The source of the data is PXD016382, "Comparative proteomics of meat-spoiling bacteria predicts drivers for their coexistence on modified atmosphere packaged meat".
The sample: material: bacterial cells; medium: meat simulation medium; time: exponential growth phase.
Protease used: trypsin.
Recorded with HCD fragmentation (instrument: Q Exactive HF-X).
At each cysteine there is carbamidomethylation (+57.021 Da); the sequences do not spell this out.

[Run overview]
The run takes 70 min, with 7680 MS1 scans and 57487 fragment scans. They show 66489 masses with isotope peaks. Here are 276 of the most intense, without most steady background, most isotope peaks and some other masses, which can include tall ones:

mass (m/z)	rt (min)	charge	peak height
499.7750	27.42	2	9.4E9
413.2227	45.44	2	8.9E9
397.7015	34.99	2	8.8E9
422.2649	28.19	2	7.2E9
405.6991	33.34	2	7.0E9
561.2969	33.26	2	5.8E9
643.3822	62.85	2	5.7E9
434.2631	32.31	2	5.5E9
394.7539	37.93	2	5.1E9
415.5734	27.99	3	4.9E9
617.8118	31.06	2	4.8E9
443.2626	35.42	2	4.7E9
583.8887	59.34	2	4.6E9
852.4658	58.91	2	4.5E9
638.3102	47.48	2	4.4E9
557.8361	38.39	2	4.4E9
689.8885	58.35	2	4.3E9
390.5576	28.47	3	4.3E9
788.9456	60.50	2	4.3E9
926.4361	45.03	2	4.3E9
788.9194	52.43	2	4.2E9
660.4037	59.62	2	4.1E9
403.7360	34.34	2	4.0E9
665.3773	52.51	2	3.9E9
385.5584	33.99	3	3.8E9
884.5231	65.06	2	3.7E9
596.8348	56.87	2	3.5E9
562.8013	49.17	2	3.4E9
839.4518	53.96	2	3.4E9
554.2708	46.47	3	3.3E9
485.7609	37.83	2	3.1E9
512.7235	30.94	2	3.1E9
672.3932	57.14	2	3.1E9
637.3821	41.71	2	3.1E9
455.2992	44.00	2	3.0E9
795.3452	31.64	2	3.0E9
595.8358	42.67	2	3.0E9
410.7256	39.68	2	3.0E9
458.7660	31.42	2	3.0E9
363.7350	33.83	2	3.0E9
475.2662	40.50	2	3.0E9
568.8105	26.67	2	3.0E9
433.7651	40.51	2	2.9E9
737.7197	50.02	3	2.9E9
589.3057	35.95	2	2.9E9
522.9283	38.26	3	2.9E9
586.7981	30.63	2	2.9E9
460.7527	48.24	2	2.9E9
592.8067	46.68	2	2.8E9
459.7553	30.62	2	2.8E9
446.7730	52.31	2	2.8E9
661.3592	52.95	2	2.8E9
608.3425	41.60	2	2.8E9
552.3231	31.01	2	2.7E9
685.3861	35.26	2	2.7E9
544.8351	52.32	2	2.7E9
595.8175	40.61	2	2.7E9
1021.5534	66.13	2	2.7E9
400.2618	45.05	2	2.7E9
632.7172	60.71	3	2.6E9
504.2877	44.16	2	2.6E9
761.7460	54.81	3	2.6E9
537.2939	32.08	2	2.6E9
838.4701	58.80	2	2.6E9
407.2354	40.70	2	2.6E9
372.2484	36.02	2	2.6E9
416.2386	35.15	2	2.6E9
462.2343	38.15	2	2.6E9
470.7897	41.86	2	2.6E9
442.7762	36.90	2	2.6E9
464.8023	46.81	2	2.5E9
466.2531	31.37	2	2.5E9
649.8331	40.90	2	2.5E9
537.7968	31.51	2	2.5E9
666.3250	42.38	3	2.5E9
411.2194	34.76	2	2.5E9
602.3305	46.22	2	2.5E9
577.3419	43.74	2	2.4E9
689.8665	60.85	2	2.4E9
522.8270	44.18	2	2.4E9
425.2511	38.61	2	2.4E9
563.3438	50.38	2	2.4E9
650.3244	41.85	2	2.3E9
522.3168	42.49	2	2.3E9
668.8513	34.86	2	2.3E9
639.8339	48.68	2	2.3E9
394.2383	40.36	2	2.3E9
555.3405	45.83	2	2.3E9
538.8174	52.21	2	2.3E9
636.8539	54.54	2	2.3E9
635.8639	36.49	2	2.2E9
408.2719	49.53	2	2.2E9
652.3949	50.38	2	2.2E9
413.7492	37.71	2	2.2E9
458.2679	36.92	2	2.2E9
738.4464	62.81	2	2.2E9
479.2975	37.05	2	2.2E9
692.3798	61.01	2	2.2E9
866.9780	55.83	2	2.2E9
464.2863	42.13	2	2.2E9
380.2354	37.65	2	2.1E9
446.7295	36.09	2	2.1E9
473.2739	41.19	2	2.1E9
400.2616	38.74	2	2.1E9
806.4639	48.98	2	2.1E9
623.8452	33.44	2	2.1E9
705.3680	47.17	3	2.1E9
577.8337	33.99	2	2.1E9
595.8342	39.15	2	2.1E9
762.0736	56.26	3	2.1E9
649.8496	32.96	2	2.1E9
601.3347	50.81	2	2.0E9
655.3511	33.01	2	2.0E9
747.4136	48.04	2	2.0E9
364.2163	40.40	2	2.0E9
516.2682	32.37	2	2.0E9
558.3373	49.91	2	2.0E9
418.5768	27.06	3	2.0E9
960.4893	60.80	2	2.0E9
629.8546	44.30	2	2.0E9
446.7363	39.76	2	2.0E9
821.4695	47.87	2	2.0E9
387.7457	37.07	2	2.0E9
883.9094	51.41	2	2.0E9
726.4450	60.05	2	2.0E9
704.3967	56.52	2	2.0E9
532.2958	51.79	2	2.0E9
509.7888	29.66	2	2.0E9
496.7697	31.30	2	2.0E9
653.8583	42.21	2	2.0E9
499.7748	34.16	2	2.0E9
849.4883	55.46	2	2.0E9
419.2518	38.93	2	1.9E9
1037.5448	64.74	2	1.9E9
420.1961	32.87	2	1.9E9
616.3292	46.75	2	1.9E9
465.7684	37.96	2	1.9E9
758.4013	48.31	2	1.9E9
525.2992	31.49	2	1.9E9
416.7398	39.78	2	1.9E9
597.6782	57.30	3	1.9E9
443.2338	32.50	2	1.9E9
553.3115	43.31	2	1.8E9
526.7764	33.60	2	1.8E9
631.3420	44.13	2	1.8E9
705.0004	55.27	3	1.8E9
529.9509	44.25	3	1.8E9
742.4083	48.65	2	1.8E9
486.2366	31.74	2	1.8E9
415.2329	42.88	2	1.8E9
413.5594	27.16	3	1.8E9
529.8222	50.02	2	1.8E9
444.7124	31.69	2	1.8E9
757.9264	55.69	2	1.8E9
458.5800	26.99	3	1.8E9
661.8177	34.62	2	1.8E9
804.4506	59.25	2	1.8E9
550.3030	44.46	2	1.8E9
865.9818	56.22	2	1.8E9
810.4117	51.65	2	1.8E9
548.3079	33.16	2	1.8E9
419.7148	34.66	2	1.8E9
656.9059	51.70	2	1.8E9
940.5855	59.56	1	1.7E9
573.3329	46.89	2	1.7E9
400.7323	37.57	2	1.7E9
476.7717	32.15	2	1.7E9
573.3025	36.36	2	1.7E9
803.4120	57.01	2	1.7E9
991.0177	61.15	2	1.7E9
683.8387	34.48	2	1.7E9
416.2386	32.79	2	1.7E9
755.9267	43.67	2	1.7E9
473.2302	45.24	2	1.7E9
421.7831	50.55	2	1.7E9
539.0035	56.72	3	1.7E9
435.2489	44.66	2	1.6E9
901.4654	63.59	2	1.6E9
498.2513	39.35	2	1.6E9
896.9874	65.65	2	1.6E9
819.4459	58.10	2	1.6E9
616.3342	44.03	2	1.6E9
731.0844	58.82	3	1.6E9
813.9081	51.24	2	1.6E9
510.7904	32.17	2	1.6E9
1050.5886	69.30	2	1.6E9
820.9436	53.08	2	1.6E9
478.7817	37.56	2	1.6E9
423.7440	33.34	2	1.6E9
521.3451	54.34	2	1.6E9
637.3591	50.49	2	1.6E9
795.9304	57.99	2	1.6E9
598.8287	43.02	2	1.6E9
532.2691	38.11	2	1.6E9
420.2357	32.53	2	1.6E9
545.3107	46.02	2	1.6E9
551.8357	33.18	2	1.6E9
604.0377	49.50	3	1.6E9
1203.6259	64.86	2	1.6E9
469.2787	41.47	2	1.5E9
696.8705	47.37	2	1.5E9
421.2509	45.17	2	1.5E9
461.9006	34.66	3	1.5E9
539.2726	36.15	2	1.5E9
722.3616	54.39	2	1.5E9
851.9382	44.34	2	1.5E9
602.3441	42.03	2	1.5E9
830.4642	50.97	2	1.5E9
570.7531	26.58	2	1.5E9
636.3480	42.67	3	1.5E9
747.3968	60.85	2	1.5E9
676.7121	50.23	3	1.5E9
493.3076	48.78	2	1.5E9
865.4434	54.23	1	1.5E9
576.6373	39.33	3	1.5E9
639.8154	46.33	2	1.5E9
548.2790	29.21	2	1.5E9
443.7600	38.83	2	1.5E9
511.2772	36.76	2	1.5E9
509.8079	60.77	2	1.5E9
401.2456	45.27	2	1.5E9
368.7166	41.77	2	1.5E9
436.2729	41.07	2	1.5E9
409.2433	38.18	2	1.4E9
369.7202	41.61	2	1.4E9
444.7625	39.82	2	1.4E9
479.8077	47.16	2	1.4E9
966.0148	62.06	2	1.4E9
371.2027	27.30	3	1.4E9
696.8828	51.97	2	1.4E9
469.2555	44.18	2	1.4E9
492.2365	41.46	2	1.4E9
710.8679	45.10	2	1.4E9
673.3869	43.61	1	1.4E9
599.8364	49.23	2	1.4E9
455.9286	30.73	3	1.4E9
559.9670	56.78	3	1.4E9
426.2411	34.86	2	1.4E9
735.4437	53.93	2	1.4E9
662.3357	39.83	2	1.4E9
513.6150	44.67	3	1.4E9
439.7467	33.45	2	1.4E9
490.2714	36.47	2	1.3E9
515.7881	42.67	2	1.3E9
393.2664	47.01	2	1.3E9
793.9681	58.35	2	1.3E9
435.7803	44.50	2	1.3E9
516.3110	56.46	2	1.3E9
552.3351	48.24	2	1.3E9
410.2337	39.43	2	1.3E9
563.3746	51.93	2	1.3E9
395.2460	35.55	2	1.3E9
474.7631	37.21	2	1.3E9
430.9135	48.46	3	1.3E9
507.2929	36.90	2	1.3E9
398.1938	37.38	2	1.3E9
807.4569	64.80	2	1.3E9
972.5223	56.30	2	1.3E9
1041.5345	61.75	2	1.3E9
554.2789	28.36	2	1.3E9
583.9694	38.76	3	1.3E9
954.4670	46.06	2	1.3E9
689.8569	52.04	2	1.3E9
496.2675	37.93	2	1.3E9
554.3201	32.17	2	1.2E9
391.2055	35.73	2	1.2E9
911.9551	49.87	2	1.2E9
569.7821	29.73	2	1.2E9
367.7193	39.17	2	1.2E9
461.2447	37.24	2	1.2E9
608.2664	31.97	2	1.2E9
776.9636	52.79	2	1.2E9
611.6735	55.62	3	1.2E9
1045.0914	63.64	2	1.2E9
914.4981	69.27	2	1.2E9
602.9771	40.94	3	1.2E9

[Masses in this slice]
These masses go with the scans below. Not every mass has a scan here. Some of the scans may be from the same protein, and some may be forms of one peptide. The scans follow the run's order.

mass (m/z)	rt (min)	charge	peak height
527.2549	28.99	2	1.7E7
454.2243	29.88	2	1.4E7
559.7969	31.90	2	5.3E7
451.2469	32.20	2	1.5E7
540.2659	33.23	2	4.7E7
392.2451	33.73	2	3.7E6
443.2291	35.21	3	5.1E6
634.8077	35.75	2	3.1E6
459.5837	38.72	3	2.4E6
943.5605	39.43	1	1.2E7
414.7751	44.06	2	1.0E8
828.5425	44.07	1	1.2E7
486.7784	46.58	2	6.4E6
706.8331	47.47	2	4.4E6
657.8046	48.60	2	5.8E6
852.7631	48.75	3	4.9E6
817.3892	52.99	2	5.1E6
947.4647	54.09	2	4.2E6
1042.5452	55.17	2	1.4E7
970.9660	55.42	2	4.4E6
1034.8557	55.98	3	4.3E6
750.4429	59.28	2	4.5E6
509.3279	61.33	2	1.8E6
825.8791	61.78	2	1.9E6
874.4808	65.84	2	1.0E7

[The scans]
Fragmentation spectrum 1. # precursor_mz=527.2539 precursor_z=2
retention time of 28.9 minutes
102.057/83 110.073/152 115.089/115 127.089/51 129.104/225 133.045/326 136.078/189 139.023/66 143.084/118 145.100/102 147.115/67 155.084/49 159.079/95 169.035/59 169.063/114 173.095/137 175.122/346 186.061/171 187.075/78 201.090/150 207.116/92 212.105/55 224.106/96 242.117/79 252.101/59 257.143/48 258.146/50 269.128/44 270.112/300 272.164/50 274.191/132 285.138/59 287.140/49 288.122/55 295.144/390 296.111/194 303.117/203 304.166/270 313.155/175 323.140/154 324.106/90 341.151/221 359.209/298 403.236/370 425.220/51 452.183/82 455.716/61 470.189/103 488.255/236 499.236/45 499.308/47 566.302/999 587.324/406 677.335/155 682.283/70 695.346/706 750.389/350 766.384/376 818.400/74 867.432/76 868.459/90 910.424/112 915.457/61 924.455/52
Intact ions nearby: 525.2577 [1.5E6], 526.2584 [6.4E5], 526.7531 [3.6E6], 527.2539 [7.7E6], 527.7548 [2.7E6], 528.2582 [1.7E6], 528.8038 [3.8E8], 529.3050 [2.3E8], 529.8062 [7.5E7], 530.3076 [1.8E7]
Matched peaks: 175.12 y1 +R, 304.17 y2 +E, 403.24 y3 +V, 566.30 y4 +Y, 695.35 y5 +E, 766.38 y6 +A, 867.43 y7 +T, 924.46 y8 +G, 187.08 b2 +EG, 288.12 b3 +T, 287.14 y2-17, 677.34 y5-18, 169.06 b2-18, 270.11 b3-18, 341.15 b4-18, 102.06 a1, 159.08 a2, 145.10 TA-28 internal, 155.08 TA-18 internal, 173.10 TA internal, 201.09 AE internal, 136.08 immonium Y
Best hit: EGTAEYVER (high)

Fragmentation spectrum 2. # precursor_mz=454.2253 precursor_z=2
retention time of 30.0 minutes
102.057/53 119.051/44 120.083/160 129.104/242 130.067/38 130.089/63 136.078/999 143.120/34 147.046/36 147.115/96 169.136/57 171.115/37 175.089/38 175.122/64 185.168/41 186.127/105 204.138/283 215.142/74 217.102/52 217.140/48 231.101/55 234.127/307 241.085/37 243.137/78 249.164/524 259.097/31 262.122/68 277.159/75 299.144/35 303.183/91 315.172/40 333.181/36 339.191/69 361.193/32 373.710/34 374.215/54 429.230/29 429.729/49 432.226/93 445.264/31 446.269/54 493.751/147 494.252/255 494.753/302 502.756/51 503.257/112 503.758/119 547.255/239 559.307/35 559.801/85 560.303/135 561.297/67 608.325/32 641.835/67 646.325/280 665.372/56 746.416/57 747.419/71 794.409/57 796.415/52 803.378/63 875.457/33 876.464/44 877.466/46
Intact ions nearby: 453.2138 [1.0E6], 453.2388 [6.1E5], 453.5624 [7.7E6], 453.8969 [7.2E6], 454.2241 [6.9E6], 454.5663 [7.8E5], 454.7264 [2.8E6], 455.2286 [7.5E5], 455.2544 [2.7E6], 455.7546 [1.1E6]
Matched peaks: 175.12 y1 +R, 303.18 y2 +Q, 432.23 y3 +E, 547.26 y4 +D, 646.33 y5 +V, 262.12 b2 +NF, 361.19 b3 +V, 234.13 a2, 102.06 immonium E, 120.08 immonium F
Best hit: NFVDEQR (high)

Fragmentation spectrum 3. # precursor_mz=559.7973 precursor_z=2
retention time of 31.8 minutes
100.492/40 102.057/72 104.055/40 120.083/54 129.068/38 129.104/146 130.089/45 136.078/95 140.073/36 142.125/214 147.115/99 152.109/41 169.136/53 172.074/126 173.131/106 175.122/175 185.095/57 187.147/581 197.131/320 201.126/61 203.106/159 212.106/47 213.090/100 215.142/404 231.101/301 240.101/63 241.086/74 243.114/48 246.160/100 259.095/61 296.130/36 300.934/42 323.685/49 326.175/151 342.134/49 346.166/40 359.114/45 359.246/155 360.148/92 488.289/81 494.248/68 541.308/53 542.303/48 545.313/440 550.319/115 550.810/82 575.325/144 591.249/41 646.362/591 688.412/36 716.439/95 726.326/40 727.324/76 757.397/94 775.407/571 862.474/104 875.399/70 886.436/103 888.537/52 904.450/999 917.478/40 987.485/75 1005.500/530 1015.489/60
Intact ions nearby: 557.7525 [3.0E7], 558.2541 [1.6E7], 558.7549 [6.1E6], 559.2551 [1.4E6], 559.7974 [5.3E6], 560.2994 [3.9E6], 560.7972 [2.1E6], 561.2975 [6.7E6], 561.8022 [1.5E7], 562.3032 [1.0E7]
Matched peaks: 175.12 y1 +R, 246.16 y2 +A, 359.25 y3 +L, 488.29 y4 +E, 545.31 y5 +G, 646.36 y6 +T, 323.69 y6(2+), 775.41 y7 +E, 904.45 y8 +E, 1005.50 y9 +T, 215.14 b2 +IT, 757.40 y7-18, 886.44 y8-18, 987.49 y9-18, 494.25 y9-18(2+), 197.13 b2-18, 326.18 b3-18, 187.15 a2, 203.11 TE-28 internal, 213.09 TE-18 internal, 231.10 TE internal, 241.09 EE-18 internal, 259.10 EE internal, 342.13 TEE-18 internal, 360.15 TEE internal, 102.06 immonium E
Best hit: ITEETGELAR (high)

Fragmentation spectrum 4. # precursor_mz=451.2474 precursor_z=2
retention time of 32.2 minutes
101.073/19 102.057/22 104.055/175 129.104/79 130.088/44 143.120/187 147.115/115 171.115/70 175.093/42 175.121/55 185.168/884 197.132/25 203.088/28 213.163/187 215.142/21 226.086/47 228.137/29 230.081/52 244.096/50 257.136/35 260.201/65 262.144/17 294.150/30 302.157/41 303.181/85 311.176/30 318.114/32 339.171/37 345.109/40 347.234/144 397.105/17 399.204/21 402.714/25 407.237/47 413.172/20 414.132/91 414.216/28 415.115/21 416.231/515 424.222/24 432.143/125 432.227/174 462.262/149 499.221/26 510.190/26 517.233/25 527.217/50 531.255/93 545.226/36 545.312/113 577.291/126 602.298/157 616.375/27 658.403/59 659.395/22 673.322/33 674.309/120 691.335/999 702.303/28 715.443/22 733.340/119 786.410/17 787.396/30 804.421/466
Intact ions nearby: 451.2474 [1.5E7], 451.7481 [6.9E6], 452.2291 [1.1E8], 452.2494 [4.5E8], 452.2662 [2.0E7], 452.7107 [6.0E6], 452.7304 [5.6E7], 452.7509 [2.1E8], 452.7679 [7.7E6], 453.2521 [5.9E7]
Matched peaks: 175.12 y1 +R, 303.18 y2 +Q, 432.23 y3 +E, 545.31 y4 +I, 658.40 y5 +L, 244.10 b2 +EN, 414.22 y3-18, 226.09 b2-18, 339.17 b3-18, 102.06 a1, 101.07 immonium Q
Best hit: ENLIEQR (medium)

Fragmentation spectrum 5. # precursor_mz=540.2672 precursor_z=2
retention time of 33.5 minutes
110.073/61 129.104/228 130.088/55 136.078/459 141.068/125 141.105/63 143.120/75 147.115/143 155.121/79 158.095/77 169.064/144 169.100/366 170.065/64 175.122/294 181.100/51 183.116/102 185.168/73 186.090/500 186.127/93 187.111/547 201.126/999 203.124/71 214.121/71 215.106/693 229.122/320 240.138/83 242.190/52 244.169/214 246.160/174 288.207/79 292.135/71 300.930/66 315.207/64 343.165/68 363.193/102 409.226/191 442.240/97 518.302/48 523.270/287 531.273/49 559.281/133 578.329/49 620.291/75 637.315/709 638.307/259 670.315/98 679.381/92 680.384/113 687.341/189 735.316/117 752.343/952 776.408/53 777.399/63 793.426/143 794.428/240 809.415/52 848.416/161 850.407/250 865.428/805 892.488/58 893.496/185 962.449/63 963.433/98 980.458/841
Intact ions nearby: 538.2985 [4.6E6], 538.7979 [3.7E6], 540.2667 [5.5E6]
Matched peaks: 175.12 y1 +R, 246.16 y2 +A, 409.23 y3 +Y, 523.27 y4 +N, 637.32 y5 +N, 752.34 y6 +D, 865.43 y7 +L, 980.46 y8 +D, 215.11 b2 +VD, 158.10 y1-17, 620.29 y5-17, 735.32 y6-17, 962.45 y8-18, 963.43 y8-17, 187.11 a2, 343.17 LDN internal, 136.08 immonium Y
Best hit: VDLDNNYAR (high)
Likely also present: DLYQDEAPK/2 at m/z 539.76, with 147.12 y1, 229.12 b2, 244.17 y2, 315.21 y3, 559.28 y5, 687.34 y6, 850.41 y7

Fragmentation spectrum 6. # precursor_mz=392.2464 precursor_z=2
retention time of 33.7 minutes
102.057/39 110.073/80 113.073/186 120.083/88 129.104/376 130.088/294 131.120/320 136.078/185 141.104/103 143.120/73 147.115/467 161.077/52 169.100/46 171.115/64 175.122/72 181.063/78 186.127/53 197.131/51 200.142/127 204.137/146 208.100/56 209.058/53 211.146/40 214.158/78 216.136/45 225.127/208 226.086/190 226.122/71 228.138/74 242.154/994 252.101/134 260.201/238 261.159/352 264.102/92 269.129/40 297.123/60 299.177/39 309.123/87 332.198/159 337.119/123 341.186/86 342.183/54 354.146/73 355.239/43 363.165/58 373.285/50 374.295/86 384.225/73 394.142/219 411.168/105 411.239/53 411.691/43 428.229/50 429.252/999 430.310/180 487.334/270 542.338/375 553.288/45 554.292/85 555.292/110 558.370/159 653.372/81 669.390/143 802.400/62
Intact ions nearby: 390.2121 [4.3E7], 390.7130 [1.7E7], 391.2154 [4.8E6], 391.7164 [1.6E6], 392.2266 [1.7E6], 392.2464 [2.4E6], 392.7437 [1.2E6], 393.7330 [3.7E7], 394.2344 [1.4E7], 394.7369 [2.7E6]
Matched peaks: 147.12 y1 +K, 204.14 y2 +G, 332.20 y3 +Q, 542.34 y5 +PL, 242.15 b2 +QI, 129.10 y1-18, 130.09 y1-17, 186.13 y2-18, 225.13 b2-17, 214.16 a2, 299.18 LQG internal
Best hit: QIPLQGK (very low); else QILPQGK (very low)

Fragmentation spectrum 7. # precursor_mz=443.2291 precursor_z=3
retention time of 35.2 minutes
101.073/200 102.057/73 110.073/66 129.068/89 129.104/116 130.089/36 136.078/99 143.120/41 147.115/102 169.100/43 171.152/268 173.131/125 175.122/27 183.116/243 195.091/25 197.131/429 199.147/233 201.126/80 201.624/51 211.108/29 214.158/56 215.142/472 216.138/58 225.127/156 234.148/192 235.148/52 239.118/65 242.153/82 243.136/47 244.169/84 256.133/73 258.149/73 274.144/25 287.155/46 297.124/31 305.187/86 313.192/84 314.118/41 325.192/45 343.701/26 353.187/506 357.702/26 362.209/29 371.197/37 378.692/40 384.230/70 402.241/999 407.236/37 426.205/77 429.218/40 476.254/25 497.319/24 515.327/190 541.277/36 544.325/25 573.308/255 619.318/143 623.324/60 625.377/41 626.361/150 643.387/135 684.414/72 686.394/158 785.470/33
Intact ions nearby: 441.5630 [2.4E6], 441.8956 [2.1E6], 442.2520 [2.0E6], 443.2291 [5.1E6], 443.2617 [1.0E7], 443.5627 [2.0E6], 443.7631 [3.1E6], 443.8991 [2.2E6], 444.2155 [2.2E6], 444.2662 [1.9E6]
Matched peaks: 147.12 y1 +K, 244.17 y2 +P, 407.24 y3 +Y, 619.32 y5 +PD, 378.69 y6(2+) +H, 429.22 y7(2+) +T, 129.10 y1-18, 130.09 y1-17, 541.28 y9-18(2+), 211.11 b2-18, 102.06 a1, 201.13 a2, 110.07 immonium H, 136.08 immonium Y
Best hit: EVEITHPDYPK (fairly high)
Likely also present: EIQIPASK/2 at m/z 443.26, with 234.15 y2, 243.14 b2, 305.19 y3, 371.20 b3, 402.24 y4, 515.33 y5, 643.39 y6

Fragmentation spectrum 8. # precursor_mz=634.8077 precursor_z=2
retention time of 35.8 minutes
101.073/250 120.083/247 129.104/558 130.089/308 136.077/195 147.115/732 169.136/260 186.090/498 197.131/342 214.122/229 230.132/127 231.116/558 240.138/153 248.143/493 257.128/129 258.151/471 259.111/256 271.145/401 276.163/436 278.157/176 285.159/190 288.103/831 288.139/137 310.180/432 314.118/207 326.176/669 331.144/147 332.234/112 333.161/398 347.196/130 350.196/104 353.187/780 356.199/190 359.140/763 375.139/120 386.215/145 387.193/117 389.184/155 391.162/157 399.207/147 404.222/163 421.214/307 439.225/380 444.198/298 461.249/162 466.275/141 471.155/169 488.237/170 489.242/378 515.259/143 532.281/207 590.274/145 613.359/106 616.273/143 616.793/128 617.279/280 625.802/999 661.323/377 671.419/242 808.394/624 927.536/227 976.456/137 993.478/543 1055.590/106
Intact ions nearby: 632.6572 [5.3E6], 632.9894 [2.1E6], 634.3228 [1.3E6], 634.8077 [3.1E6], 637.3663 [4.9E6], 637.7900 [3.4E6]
Matched peaks: 147.12 y1 +K, 276.16 y2 +E, 404.22 y3 +Q, 532.28 y4 +Q, 661.32 y5 +E, 808.39 y6 +F, 993.48 y8 +GQ, 333.16 b3 +QFG, 129.10 y1-18, 130.09 y1-17, 258.15 y2-18, 387.19 y3-17, 515.26 y4-17, 976.46 y8-17, 488.24 y8-18(2+), 259.11 b2-17, 444.20 b4-17, 590.27 b5-18, 101.07 a1, 248.14 a2, 625.80 precursor-18(2+), 120.08 immonium F
Best hit: QFGQFEQQEK (high)

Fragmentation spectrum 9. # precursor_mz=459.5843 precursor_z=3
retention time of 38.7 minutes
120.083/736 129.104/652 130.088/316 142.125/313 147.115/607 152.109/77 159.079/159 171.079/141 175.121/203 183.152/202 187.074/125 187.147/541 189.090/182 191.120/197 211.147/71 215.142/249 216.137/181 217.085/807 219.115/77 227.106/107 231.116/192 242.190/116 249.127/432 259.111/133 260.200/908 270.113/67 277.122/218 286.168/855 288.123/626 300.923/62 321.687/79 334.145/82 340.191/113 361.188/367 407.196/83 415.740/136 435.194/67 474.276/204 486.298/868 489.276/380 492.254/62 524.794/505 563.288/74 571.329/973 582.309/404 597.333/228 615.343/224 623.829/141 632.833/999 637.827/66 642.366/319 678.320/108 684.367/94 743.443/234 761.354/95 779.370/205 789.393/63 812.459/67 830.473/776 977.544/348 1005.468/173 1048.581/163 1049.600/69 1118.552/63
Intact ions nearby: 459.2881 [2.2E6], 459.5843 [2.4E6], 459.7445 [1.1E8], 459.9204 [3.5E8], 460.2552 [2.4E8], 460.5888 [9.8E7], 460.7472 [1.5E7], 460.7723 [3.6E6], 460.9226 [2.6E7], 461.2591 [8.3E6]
Matched peaks: no ion series assigned
Best hit: unassigned

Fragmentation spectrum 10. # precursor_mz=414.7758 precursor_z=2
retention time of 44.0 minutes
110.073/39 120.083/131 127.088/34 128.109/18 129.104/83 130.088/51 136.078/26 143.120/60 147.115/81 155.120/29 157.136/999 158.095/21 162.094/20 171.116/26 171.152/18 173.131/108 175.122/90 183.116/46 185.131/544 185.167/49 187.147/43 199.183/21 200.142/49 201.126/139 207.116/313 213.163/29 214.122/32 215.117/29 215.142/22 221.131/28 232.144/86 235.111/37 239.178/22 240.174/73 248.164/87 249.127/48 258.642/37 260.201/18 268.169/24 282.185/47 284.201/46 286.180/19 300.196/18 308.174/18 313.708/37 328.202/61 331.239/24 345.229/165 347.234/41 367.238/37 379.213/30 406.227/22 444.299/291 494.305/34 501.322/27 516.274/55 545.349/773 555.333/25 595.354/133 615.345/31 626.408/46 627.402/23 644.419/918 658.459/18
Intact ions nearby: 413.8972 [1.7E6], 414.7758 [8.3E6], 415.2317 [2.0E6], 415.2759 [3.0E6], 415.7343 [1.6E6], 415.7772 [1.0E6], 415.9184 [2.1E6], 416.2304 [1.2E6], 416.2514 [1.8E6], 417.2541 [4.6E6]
Matched peaks: 175.12 y1 +R, 232.14 y2 +G, 345.23 y3 +L, 444.30 y4 +V, 545.35 y5 +T, 644.42 y6 +V, 185.13 b2 +AI, 284.20 b3 +V, 158.10 y1-17, 215.12 y2-17, 328.20 y3-17, 626.41 y6-18, 313.71 y6-18(2+), 367.24 b4-18, 157.14 a2, 143.12 LG-28 internal, 171.12 LG internal, 173.13 VT-28 internal, 183.12 VT-18 internal, 185.17 IV-28 internal, 201.13 VT internal, 213.16 IV internal, 282.19 VTV-18 internal, 300.20 VTV internal
Best hit: AIVTVLGR (high)

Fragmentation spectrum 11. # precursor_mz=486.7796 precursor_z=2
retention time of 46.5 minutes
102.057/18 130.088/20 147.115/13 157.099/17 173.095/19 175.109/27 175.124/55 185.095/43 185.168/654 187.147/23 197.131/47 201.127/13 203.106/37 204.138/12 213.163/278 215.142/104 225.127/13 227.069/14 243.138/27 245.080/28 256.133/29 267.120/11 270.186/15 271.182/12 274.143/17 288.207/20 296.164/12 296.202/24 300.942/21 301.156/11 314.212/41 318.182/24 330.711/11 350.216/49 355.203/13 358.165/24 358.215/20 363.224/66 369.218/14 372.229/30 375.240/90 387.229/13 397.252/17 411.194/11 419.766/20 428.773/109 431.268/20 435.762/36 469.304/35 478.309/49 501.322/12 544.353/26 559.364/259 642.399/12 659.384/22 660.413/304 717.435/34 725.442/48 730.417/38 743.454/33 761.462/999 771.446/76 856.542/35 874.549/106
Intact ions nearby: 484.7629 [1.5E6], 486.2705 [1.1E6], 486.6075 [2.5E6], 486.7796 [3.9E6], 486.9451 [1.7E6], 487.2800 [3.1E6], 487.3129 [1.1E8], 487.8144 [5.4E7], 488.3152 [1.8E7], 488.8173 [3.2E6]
Matched peaks: 147.12 y1 +K, 204.14 y2 +G, 318.18 y3 +N, 431.27 y4 +L, 544.35 y5 +L, 659.38 y6 +D, 730.42 y7 +A, 243.14 b2 +EI, 130.09 y1-17, 301.16 y3-17, 225.13 b2-18, 296.16 b3-18, 411.19 b4-18, 102.06 a1, 215.14 a2
Best hit: EIADLLNGK (fairly high)

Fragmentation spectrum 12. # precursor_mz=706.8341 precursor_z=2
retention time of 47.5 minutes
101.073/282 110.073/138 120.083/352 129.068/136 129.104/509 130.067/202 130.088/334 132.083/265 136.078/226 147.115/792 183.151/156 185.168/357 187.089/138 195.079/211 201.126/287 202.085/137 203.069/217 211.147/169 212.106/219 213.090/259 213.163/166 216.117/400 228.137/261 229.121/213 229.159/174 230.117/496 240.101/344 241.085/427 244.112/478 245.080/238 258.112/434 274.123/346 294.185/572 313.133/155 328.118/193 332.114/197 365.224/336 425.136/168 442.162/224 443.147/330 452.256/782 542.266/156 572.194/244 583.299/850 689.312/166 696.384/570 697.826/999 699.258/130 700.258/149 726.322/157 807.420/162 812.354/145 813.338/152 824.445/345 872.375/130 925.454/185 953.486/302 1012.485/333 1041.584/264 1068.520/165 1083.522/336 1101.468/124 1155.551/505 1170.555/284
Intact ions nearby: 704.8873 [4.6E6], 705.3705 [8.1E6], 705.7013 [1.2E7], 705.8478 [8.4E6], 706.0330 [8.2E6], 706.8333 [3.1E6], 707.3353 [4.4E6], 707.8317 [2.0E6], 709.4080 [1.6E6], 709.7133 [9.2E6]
Matched peaks: 147.12 y1 +K, 294.19 y2 +F, 365.22 y3 +A, 452.26 y4 +S, 583.30 y5 +M, 696.38 y6 +I, 824.45 y7 +Q, 953.49 y8 +E, 1068.52 y9 +D, 1155.55 y10 +S, 258.11 b2 +QE, 129.10 y1-18, 130.09 y1-17, 807.42 y7-17, 240.10 b2-18, 241.09 b2-17, 328.12 b3-17, 442.16 b4-18, 443.15 b4-17, 572.19 b5-17, 700.26 b6-17, 812.35 b7-18, 813.34 b7-17, 1101.47 b10-18, 101.07 a1, 230.12 a2, 697.83 precursor-18(2+), 203.07 SD internal, 245.08 DE internal, 332.11 ESD internal, 120.08 immonium F
Best hit: QESDEQIMSAFK (high)
Likely also present: GWSASGDGWTYVK/2 at m/z 707.34, with 244.11 b2, 925.45 y8, 1012.49 y9, 1083.52 y10, 1170.56 y11

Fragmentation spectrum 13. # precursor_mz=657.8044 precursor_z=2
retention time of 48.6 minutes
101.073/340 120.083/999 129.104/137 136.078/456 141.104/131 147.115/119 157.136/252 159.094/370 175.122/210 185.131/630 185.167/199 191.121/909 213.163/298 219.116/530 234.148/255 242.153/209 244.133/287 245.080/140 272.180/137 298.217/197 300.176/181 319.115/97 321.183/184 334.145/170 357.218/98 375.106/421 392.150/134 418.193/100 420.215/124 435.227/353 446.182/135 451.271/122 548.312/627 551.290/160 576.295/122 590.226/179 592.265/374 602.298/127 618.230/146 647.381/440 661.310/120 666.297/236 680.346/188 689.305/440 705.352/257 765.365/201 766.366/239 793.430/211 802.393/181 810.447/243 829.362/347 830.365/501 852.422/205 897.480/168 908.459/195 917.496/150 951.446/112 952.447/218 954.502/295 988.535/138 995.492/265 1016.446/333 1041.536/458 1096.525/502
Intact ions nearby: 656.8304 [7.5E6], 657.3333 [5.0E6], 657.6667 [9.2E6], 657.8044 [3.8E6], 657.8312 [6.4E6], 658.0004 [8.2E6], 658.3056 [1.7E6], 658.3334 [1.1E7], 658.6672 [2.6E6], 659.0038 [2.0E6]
Matched peaks: 147.12 y1 +K, 234.15 y2 +S, 420.22 y4 +AD, 592.27 y6 +GD, 705.35 y7 +L, 852.42 y8 +F, 219.12 b2 +AF, 334.15 b3 +D, 129.10 y1-18, 191.12 a2, 392.15 FDE internal, 120.08 immonium F
Best hit: AFDEFLGDADSK (high)
Likely also present: FATSDLNDLYR/2 at m/z 657.83, with 175.12 y1, 451.27 y3, 680.35 y5, 793.43 y6, 908.46 y7, 995.49 y8

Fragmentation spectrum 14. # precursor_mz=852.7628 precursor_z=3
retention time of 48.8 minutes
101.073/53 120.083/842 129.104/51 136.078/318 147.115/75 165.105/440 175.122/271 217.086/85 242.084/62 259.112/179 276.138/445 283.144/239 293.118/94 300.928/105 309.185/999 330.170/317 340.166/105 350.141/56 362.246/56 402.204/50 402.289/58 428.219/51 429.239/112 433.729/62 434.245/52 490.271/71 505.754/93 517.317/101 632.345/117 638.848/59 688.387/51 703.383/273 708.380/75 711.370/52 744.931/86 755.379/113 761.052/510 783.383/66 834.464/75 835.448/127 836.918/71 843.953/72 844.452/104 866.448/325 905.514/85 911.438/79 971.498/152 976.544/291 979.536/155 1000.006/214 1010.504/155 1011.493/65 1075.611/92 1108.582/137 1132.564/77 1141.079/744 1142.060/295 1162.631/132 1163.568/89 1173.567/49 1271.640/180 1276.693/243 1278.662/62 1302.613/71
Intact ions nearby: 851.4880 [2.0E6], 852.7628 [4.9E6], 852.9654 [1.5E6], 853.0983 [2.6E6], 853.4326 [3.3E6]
Matched peaks: 175.12 y1 +R, 402.29 y3 +VK, 517.32 y4 +D, 632.35 y5 +D, 703.38 y6 +A, 866.45 y7 +Y, 433.73 y7(2+), 979.54 y8 +L, 490.27 y8(2+), 1108.58 y9 +E, 1271.64 y10 +Y, 836.92 y14(2+), 971.50 y17(2+) +PAT, 1000.01 y18(2+) +G, 1141.08 y21(2+) +PGQ, 761.05 y21(3+), 276.14 b2 +FQ, 783.38 b8, 1132.56 y21-17(2+), 259.11 b2-17, 283.14 QPG internal, 293.12 YE internal, 340.17 PGQG internal, 350.14 YAD internal, 402.20 TSNV internal, 101.07 immonium Q, 120.08 immonium F, 136.08 immonium Y
Best hit: FQPGQGPATTSNVYELYADDVKR (high)
Likely also present: TDLVNSVAEATELSKK/2 at m/z 852.97, with 147.12 y1, 217.09 b2, 330.17 b3, 362.25 y3, 429.24 b4, 976.54 y9, 1075.61 y10, 1276.69 y12

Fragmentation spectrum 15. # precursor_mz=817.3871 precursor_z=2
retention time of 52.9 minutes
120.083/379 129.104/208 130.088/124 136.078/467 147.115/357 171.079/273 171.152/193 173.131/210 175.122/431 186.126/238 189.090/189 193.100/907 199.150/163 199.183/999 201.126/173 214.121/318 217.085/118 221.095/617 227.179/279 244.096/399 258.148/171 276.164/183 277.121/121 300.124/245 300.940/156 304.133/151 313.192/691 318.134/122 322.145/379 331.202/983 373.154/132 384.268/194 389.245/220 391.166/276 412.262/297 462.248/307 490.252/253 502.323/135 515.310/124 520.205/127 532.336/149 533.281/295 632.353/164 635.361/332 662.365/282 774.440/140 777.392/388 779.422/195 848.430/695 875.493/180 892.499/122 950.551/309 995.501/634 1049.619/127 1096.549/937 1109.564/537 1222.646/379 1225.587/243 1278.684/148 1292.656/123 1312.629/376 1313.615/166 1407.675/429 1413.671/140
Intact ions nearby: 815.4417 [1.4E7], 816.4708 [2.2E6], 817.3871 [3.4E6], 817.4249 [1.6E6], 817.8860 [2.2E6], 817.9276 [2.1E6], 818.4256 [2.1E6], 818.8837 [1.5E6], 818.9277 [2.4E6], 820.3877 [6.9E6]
Matched peaks: 147.12 y1 +K, 389.25 y3 +LE, 662.37 y5 +CL, 777.39 y6 +D, 848.43 y7 +A, 995.50 y8 +F, 1096.55 y9 +T, 1225.59 y10 +E, 1312.63 y11 +S, 1413.67 y12 +T, 221.10 b2 +GY, 322.15 b3 +T, 129.10 y1-18, 130.09 y1-17, 258.15 y2-18, 304.13 b3-18, 391.17 b4-18, 193.10 a2, 171.08 TS-18 internal, 189.09 TS internal, 199.18 LL-28 internal, 217.09 SE internal, 227.18 LL internal, 300.12 TSE-18 internal, 318.13 TSE internal, 120.08 immonium F, 136.08 immonium Y
Best hit: GYTSETFADCLLEK (high)
Likely also present: VVNVIGNAYLEDTVK/2 at m/z 817.46, with 313.19 b3, 412.26 b4, 1109.56 y10, 1222.65 y11

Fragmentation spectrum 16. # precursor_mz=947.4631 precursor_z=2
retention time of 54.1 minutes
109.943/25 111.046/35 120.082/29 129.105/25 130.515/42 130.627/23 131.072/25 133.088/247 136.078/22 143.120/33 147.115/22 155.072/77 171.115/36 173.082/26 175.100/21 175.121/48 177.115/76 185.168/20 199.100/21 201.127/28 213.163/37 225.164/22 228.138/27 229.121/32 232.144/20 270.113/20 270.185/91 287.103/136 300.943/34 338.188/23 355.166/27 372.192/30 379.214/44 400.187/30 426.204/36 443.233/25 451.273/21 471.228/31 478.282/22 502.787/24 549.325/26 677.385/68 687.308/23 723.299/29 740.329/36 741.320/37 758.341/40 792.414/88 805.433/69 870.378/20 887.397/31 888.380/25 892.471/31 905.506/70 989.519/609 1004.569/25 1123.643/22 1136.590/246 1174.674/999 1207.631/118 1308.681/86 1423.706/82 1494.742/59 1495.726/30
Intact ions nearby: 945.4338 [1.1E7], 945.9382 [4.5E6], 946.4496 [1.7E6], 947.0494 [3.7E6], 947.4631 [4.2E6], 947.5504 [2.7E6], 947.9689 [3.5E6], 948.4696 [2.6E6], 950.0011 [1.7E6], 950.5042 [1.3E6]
Matched peaks: 175.12 y1 +R, 338.19 y2 +Y, 451.27 y3 +L, 805.43 y6 +PQE, 892.47 y7 +S, 989.52 y8 +P, 1136.59 y9 +F, 1207.63 y10 +A, 1308.68 y11 +T, 1423.71 y12 +D, 1494.74 y13 +A, 287.10 b3 +GND, 400.19 b4 +L, 471.23 b5 +A, 687.31 b7 +DT, 758.34 b8 +A, 740.33 b8-18, 741.32 b8-17, 887.40 b9-18, 888.38 b9-17, 372.19 a4, 443.23 a5, 201.13 DL-28 internal, 229.12 DL internal, 355.17 PQE internal, 120.08 immonium F, 136.08 immonium Y
Best hit: GNDLADTAFPSPQELYR (high)

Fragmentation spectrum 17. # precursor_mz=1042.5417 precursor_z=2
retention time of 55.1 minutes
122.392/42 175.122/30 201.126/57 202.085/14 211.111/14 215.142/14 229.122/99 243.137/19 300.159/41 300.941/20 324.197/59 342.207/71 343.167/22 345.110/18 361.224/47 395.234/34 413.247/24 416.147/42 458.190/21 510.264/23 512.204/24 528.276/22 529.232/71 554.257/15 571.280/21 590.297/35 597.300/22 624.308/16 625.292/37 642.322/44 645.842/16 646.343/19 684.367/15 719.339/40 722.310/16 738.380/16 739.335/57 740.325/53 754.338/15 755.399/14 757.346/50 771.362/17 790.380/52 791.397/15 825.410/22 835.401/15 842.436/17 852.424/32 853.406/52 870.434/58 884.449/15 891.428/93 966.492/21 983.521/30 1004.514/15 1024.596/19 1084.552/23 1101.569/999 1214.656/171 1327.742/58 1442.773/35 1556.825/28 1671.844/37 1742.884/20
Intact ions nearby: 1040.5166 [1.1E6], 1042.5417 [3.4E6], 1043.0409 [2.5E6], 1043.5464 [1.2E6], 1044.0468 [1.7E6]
Matched peaks: 175.12 y1 +R, 361.22 y3 +SV, 590.30 y5 +ND, 719.34 y6 +E, 790.38 y7 +A, 891.43 y8 +T, 1004.51 y9 +I, 1101.57 y10 +P, 1214.66 y11 +L, 1327.74 y12 +L, 1442.77 y13 +D, 1556.83 y14 +N, 1671.84 y15 +D, 1742.88 y16 +A, 229.12 b2 +EV, 342.21 b3 +L, 413.25 b4 +A, 528.28 b5 +D, 642.32 b6 +N, 757.35 b7 +D, 870.43 b8 +L, 983.52 b9 +L, 1084.55 y10-17, 211.11 b2-18, 324.20 b3-18, 395.23 b4-18, 510.26 b5-18, 624.31 b6-18, 625.29 b6-17, 739.34 b7-18, 740.33 b7-17, 852.42 b8-18, 853.41 b8-17, 966.49 b9-17, 201.13 a2, 842.44 a8, 215.14 IT internal, 300.16 LAD internal, 343.17 NDL internal, 345.11 DND internal, 416.15 ADND internal
Best hit: EVLADNDLLPITAENDSVR (high)

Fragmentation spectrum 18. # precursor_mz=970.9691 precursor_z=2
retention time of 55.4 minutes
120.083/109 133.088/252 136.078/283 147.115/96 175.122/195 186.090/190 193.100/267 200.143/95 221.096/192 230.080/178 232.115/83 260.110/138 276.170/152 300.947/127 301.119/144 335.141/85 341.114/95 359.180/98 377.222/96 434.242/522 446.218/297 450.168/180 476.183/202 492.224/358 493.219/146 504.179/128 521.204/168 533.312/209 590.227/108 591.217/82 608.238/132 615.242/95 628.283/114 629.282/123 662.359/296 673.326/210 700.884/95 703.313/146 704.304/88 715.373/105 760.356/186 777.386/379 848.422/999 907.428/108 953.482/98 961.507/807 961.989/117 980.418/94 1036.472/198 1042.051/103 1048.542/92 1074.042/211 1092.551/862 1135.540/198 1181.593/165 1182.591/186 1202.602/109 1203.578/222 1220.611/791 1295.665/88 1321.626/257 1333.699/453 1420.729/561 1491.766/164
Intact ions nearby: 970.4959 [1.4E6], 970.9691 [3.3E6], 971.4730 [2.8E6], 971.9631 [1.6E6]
Matched peaks: 175.12 y1 +R, 276.17 y2 +T, 377.22 y3 +T, 434.24 y4 +G, 533.31 y5 +V, 662.36 y6 +E, 777.39 y7 +D, 848.42 y8 +A, 961.51 y9 +I, 1092.55 y10 +M, 1220.61 y11 +Q, 1333.70 y12 +L, 1420.73 y13 +S, 1491.77 y14 +A, 221.10 b2 +GY, 335.14 b3 +N, 450.17 b4 +D, 521.20 b5 +A, 608.24 b6 +S, 980.42 b9 +LQM, 760.36 y7-17, 1202.60 y11-18, 1203.58 y11-17, 504.18 b5-17, 590.23 b6-18, 591.22 b6-17, 703.31 b7-18, 704.30 b7-17, 193.10 a2, 230.08 ND internal, 232.12 QM-28 internal, 260.11 QM internal, 301.12 NDA internal, 136.08 immonium Y
Best hit: GYNDASLQMIADEVGTTR (high)

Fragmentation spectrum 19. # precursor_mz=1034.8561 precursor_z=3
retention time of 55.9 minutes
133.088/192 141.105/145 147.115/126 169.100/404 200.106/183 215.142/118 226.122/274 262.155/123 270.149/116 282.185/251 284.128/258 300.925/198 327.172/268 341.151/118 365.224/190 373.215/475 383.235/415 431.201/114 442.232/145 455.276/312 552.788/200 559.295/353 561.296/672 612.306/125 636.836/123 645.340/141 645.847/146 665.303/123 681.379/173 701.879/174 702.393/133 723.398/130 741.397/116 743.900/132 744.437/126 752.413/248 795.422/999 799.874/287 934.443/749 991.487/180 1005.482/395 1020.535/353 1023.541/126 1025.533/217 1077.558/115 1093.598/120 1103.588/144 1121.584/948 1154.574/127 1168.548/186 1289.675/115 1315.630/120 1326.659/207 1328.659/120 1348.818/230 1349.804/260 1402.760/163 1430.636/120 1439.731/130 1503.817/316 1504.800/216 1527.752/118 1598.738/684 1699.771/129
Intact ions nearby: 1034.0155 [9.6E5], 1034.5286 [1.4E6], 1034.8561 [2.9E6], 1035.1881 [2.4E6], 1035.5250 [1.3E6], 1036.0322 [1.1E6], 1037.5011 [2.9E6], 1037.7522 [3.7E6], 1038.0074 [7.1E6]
Matched peaks: 147.12 y1 +K, 373.22 y3 +PE, 559.30 y4 +W, 934.44 y7 +PYD, 1005.48 y8 +A, 1168.55 y9 +Y, 1430.64 y11 +DF, 1598.74 y13 +PA, 799.87 y13(2+), 1699.77 y14 +T, 455.28 b4, 681.38 b6 +PE, 795.42 b7 +N, 1020.54 b9 +PQ, 1121.58 b10 +T, 561.30 b10(2+), 1289.68 b12 +PA, 645.34 b12(2+), 1402.76 b13 +L, 701.88 b13(2+), 1503.82 b14 +T, 752.41 b14(2+), 1315.63 y23-17(2+), 552.79 b10-17(2+), 636.84 b12-17(2+), 743.90 b14-17(2+), 141.11 AP-28 internal, 169.10 AP internal, 200.11 QA internal, 215.14 LT internal, 226.12 PQ internal, 270.15 TPA internal, 282.19 PAL internal, 284.13 PAD internal, 327.17 PQT internal, 341.15 PEN internal, 383.24 TPAL internal, 431.20 PADF internal, 665.30 PADFYA internal, 645.85 b12(2+) 13C
Best hit: RVQAPENPQTPALTPADFYAPYDWPEK via the M+1 peak (high)

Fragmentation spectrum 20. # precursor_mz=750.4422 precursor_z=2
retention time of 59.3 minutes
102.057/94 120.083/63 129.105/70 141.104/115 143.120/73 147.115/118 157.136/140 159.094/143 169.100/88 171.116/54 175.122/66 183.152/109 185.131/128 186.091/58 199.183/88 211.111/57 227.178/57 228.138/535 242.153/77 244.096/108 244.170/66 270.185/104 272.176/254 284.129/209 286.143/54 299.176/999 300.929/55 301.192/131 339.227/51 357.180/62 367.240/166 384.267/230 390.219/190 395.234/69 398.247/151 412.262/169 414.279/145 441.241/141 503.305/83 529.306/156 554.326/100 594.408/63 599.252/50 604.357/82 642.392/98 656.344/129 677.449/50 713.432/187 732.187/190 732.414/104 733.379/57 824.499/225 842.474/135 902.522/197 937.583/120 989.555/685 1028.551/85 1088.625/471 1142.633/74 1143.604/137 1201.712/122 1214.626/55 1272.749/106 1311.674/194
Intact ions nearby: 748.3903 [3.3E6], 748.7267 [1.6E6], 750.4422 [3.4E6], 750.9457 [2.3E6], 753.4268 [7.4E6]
Matched peaks: 147.12 y1 +K, 390.22 y3 +GW, 503.31 y4 +I, 604.36 y5 +T, 732.41 y6 +Q, 902.52 y8 +GL, 989.56 y9 +S, 1088.63 y10 +V, 1201.71 y11 +L, 1272.75 y12 +A, 228.14 b2 +LN, 299.18 b3 +A, 412.26 b4 +L, 129.11 y1-18, 211.11 b2-17, 395.23 b4-17, 384.27 a4, 143.12 GL-28 internal, 157.14 AL-28 internal, 171.12 GL internal, 185.13 AL internal, 186.09 NA internal, 242.15 LQ internal, 398.25 NALV internal, 159.09 immonium W
Best hit: LNALVSGLQTIGWK (high)

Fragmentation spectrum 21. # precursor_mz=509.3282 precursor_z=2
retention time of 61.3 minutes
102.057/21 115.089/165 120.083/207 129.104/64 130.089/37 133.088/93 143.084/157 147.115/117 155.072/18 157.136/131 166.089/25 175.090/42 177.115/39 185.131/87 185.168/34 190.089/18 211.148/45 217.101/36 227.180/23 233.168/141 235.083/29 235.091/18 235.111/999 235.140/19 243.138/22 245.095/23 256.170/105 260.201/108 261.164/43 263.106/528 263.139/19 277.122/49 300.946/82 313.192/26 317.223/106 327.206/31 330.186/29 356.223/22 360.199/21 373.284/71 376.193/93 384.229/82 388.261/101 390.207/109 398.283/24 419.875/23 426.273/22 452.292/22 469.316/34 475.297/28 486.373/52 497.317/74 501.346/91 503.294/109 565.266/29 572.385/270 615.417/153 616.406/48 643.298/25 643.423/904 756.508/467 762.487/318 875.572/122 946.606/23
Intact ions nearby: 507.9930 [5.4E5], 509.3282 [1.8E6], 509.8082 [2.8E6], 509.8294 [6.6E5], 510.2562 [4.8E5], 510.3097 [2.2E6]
Matched peaks: 147.12 y1 +K, 260.20 y2 +L, 373.28 y3 +I, 486.37 y4 +I, 615.42 y5 +E, 762.49 y6 +F, 875.57 y7 +L, 946.61 y8 +A, 143.08 b2 +AA, 256.17 b3 +L, 129.10 y1-18, 130.09 y1-17, 115.09 a2, 356.22 EII internal, 390.21 LFE internal, 503.29 LFEI internal, 102.06 immonium E, 120.08 immonium F
Best hit: AALFEIILK (high)
Likely also present: DFIAALAGLK/2 at m/z 509.81, with 263.11 b2, 317.22 y3, 376.19 b3, 388.26 y4, 501.35 y5, 572.39 y6, 643.42 y7, 756.51 y8

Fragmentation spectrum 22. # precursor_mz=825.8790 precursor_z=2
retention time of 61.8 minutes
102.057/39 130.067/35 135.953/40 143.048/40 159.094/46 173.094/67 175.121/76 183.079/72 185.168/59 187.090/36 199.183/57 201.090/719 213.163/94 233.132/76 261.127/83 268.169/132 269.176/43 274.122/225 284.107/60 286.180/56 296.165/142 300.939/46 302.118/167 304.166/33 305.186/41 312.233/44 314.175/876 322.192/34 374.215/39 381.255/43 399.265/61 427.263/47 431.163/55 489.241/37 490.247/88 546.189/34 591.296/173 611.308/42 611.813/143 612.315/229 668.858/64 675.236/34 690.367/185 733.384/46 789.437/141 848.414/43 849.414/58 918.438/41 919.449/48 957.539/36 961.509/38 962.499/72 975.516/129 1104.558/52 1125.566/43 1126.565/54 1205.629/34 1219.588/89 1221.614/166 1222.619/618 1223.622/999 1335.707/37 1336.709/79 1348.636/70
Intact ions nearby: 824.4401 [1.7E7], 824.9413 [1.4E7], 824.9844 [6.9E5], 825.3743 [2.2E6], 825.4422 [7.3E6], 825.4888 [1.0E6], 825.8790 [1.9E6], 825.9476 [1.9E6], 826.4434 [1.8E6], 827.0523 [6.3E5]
Matched peaks: 175.12 y1 +R, 304.17 y2 +E, 490.25 y3 +W, 591.30 y4 +T, 690.37 y5 +V, 789.44 y6 +V, 975.52 y7 +W, 1104.56 y8 +E, 1219.59 y9 +D, 1348.64 y10 +E, 302.12 b2 +DW, 431.16 b3 +E, 546.19 b4 +D, 675.24 b5 +E, 284.11 b2-18, 274.12 a2, 102.06 immonium E, 159.09 immonium W
Best hit: DWEDEWVVTWER via the M+1 peak (high)

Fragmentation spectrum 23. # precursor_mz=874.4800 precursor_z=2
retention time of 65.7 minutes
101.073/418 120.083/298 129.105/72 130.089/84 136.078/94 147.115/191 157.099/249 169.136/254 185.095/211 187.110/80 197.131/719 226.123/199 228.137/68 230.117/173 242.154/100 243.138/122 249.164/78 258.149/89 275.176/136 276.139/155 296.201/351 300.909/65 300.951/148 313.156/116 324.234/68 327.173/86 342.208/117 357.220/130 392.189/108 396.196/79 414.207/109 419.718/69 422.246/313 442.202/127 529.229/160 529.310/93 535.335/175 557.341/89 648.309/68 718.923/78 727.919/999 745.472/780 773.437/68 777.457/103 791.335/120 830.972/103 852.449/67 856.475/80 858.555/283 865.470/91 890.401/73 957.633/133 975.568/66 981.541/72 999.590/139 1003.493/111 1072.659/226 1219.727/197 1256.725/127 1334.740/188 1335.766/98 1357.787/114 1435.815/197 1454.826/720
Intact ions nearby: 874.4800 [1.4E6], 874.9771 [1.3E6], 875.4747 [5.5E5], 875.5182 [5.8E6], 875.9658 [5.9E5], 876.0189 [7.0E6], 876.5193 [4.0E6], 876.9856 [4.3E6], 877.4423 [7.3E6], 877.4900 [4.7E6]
Matched peaks: 147.12 y1 +K, 275.18 y2 +Q, 422.25 y3 +F, 535.34 y4 +L, 745.47 y6 +PL, 858.56 y7 +L, 957.63 y8 +V, 1072.66 y9 +D, 1219.73 y10 +F, 1334.74 y11 +D, 1435.82 y12 +T, 830.97 y14(2+) +PQ, 185.10 b2 +SP, 313.16 b3 +Q, 414.21 b4 +T, 529.23 b5 +D, 791.34 b7 +FD, 890.40 b8 +V, 1003.49 b9 +L, 129.11 y1-18, 130.09 y1-17, 258.15 y2-17, 773.44 y13-18(2+), 396.20 b4-18, 157.10 a2, 865.47 precursor-18(2+), 324.23 LPL internal, 327.17 PQT internal, 442.20 PQTD internal, 101.07 immonium Q, 120.08 immonium F
Best hit: SPQTDFDVLPLLFQK (high)

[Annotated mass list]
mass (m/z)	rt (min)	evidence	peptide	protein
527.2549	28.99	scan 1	EGTAEYVER	beta-N-acetylhexosaminidase (A0A1D2LK72)
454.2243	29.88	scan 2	NFVDEQR	Nitric oxide synthase oxygenase (A0A1D2KTT3)
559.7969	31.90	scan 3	ITEETGELAR	Nucleotide pyrophosphohydrolase (A0A1D2L5L0)
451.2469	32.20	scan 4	ENLIEQR (uncertain)	Nitric oxide synthase oxygenase (A0A1D2KTT3), if the peptide is right
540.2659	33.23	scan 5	VDLDNNYAR	Glycoside hydrolase family 1 protein (A0A1D2KCZ2)
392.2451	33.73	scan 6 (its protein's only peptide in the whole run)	QIPLQGK (only a guess)	LtrC-like protein (A0ABM9V919), if the peptide is right (rests on one peptide)
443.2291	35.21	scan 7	EVEITHPDYPK	Nitric oxide synthase oxygenase (A0A1D2KTT3)
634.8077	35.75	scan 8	QFGQFEQQEK	Nitric oxide synthase oxygenase (A0A1D2KTT3)
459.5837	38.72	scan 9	unknown	-
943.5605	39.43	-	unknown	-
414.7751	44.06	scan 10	AIVTVLGR	UPF0237 protein BTBSAS_10169 (A0A1D2LM79)
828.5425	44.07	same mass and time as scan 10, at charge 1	AIVTVLGR	UPF0237 protein BTBSAS_10169 (A0A1D2LM79)
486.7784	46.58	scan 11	EIADLLNGK	Glycoside hydrolase family 1 protein (A0A1D2KCZ2)
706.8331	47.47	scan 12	QESDEQIMSAFK	Putative transcriptional regulator, TetR family (A0A1D2JTL8)
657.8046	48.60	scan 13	AFDEFLGDADSK	Putative transcriptional regulator, TetR family (A0A1D2JTL8)
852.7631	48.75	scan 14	FQPGQGPATTSNVYELYADDVKR	Glycoside hydrolase family 1 protein (A0A1D2KCZ2)
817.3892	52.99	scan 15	GYTSETFADCLLEK	mtnE
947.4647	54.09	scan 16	GNDLADTAFPSPQELYR	beta-N-acetylhexosaminidase (A0A1D2LK72)
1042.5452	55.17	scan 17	EVLADNDLLPITAENDSVR	Glycoside hydrolase family 1 protein (A0A1D2KCZ2)
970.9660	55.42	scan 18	GYNDASLQMIADEVGTTR	Putative transcriptional regulator, TetR family (A0A1D2JTL8)
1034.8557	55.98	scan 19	RVQAPENPQTPALTPADFYAPYDWPEK via the M+1 peak	Glycoside hydrolase family 1 protein (A0A1D2KCZ2)
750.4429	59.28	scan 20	LNALVSGLQTIGWK	mtnE
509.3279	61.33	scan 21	AALFEIILK	Putative transcriptional regulator, TetR family (A0A1D2JTL8)
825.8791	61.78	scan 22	DWEDEWVVTWER via the M+1 peak	Putative transcriptional regulator, TetR family (A0A1D2JTL8)
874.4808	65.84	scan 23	SPQTDFDVLPLLFQK	Nitric oxide synthase oxygenase (A0A1D2KTT3)

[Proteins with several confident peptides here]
- Scans 1 and 16: 2 peptides of beta-N-acetylhexosaminidase (CNY62_00435, A0A1D2LK72). These scans cover residues 147-163 and 214-222 of its 395 residues.
- Scans 2, 7, 8 and 23: 4 peptides of Nitric oxide synthase oxygenase (CNY62_08175, A0A1D2KTT3). These scans cover residues 160-174, 192-202, 246-252 and 306-315 of its 370 residues. Scan 4 may belong here too.
- Scans 5, 11, 14, 17 and 19: 5 peptides of Glycoside hydrolase family 1 protein (CNY62_08035, A0A1D2KCZ2). These scans cover residues 44-66, 238-246, 263-281, 299-325 and 431-439 of its 459 residues.
- Scans 12, 13, 18, 21 and 22: 5 peptides of Putative transcriptional regulator, TetR family (BTBSAS_160026, A0A1D2JTL8). These scans cover residues 22-39, 50-70, 101-112 and 167-178 of its 201 residues.
- Scans 15 and 20: 2 peptides of Aspartate aminotransferase (mtnE, A0A1D2LZ78). These scans cover residues 304-317 and 334-347 of its 390 residues.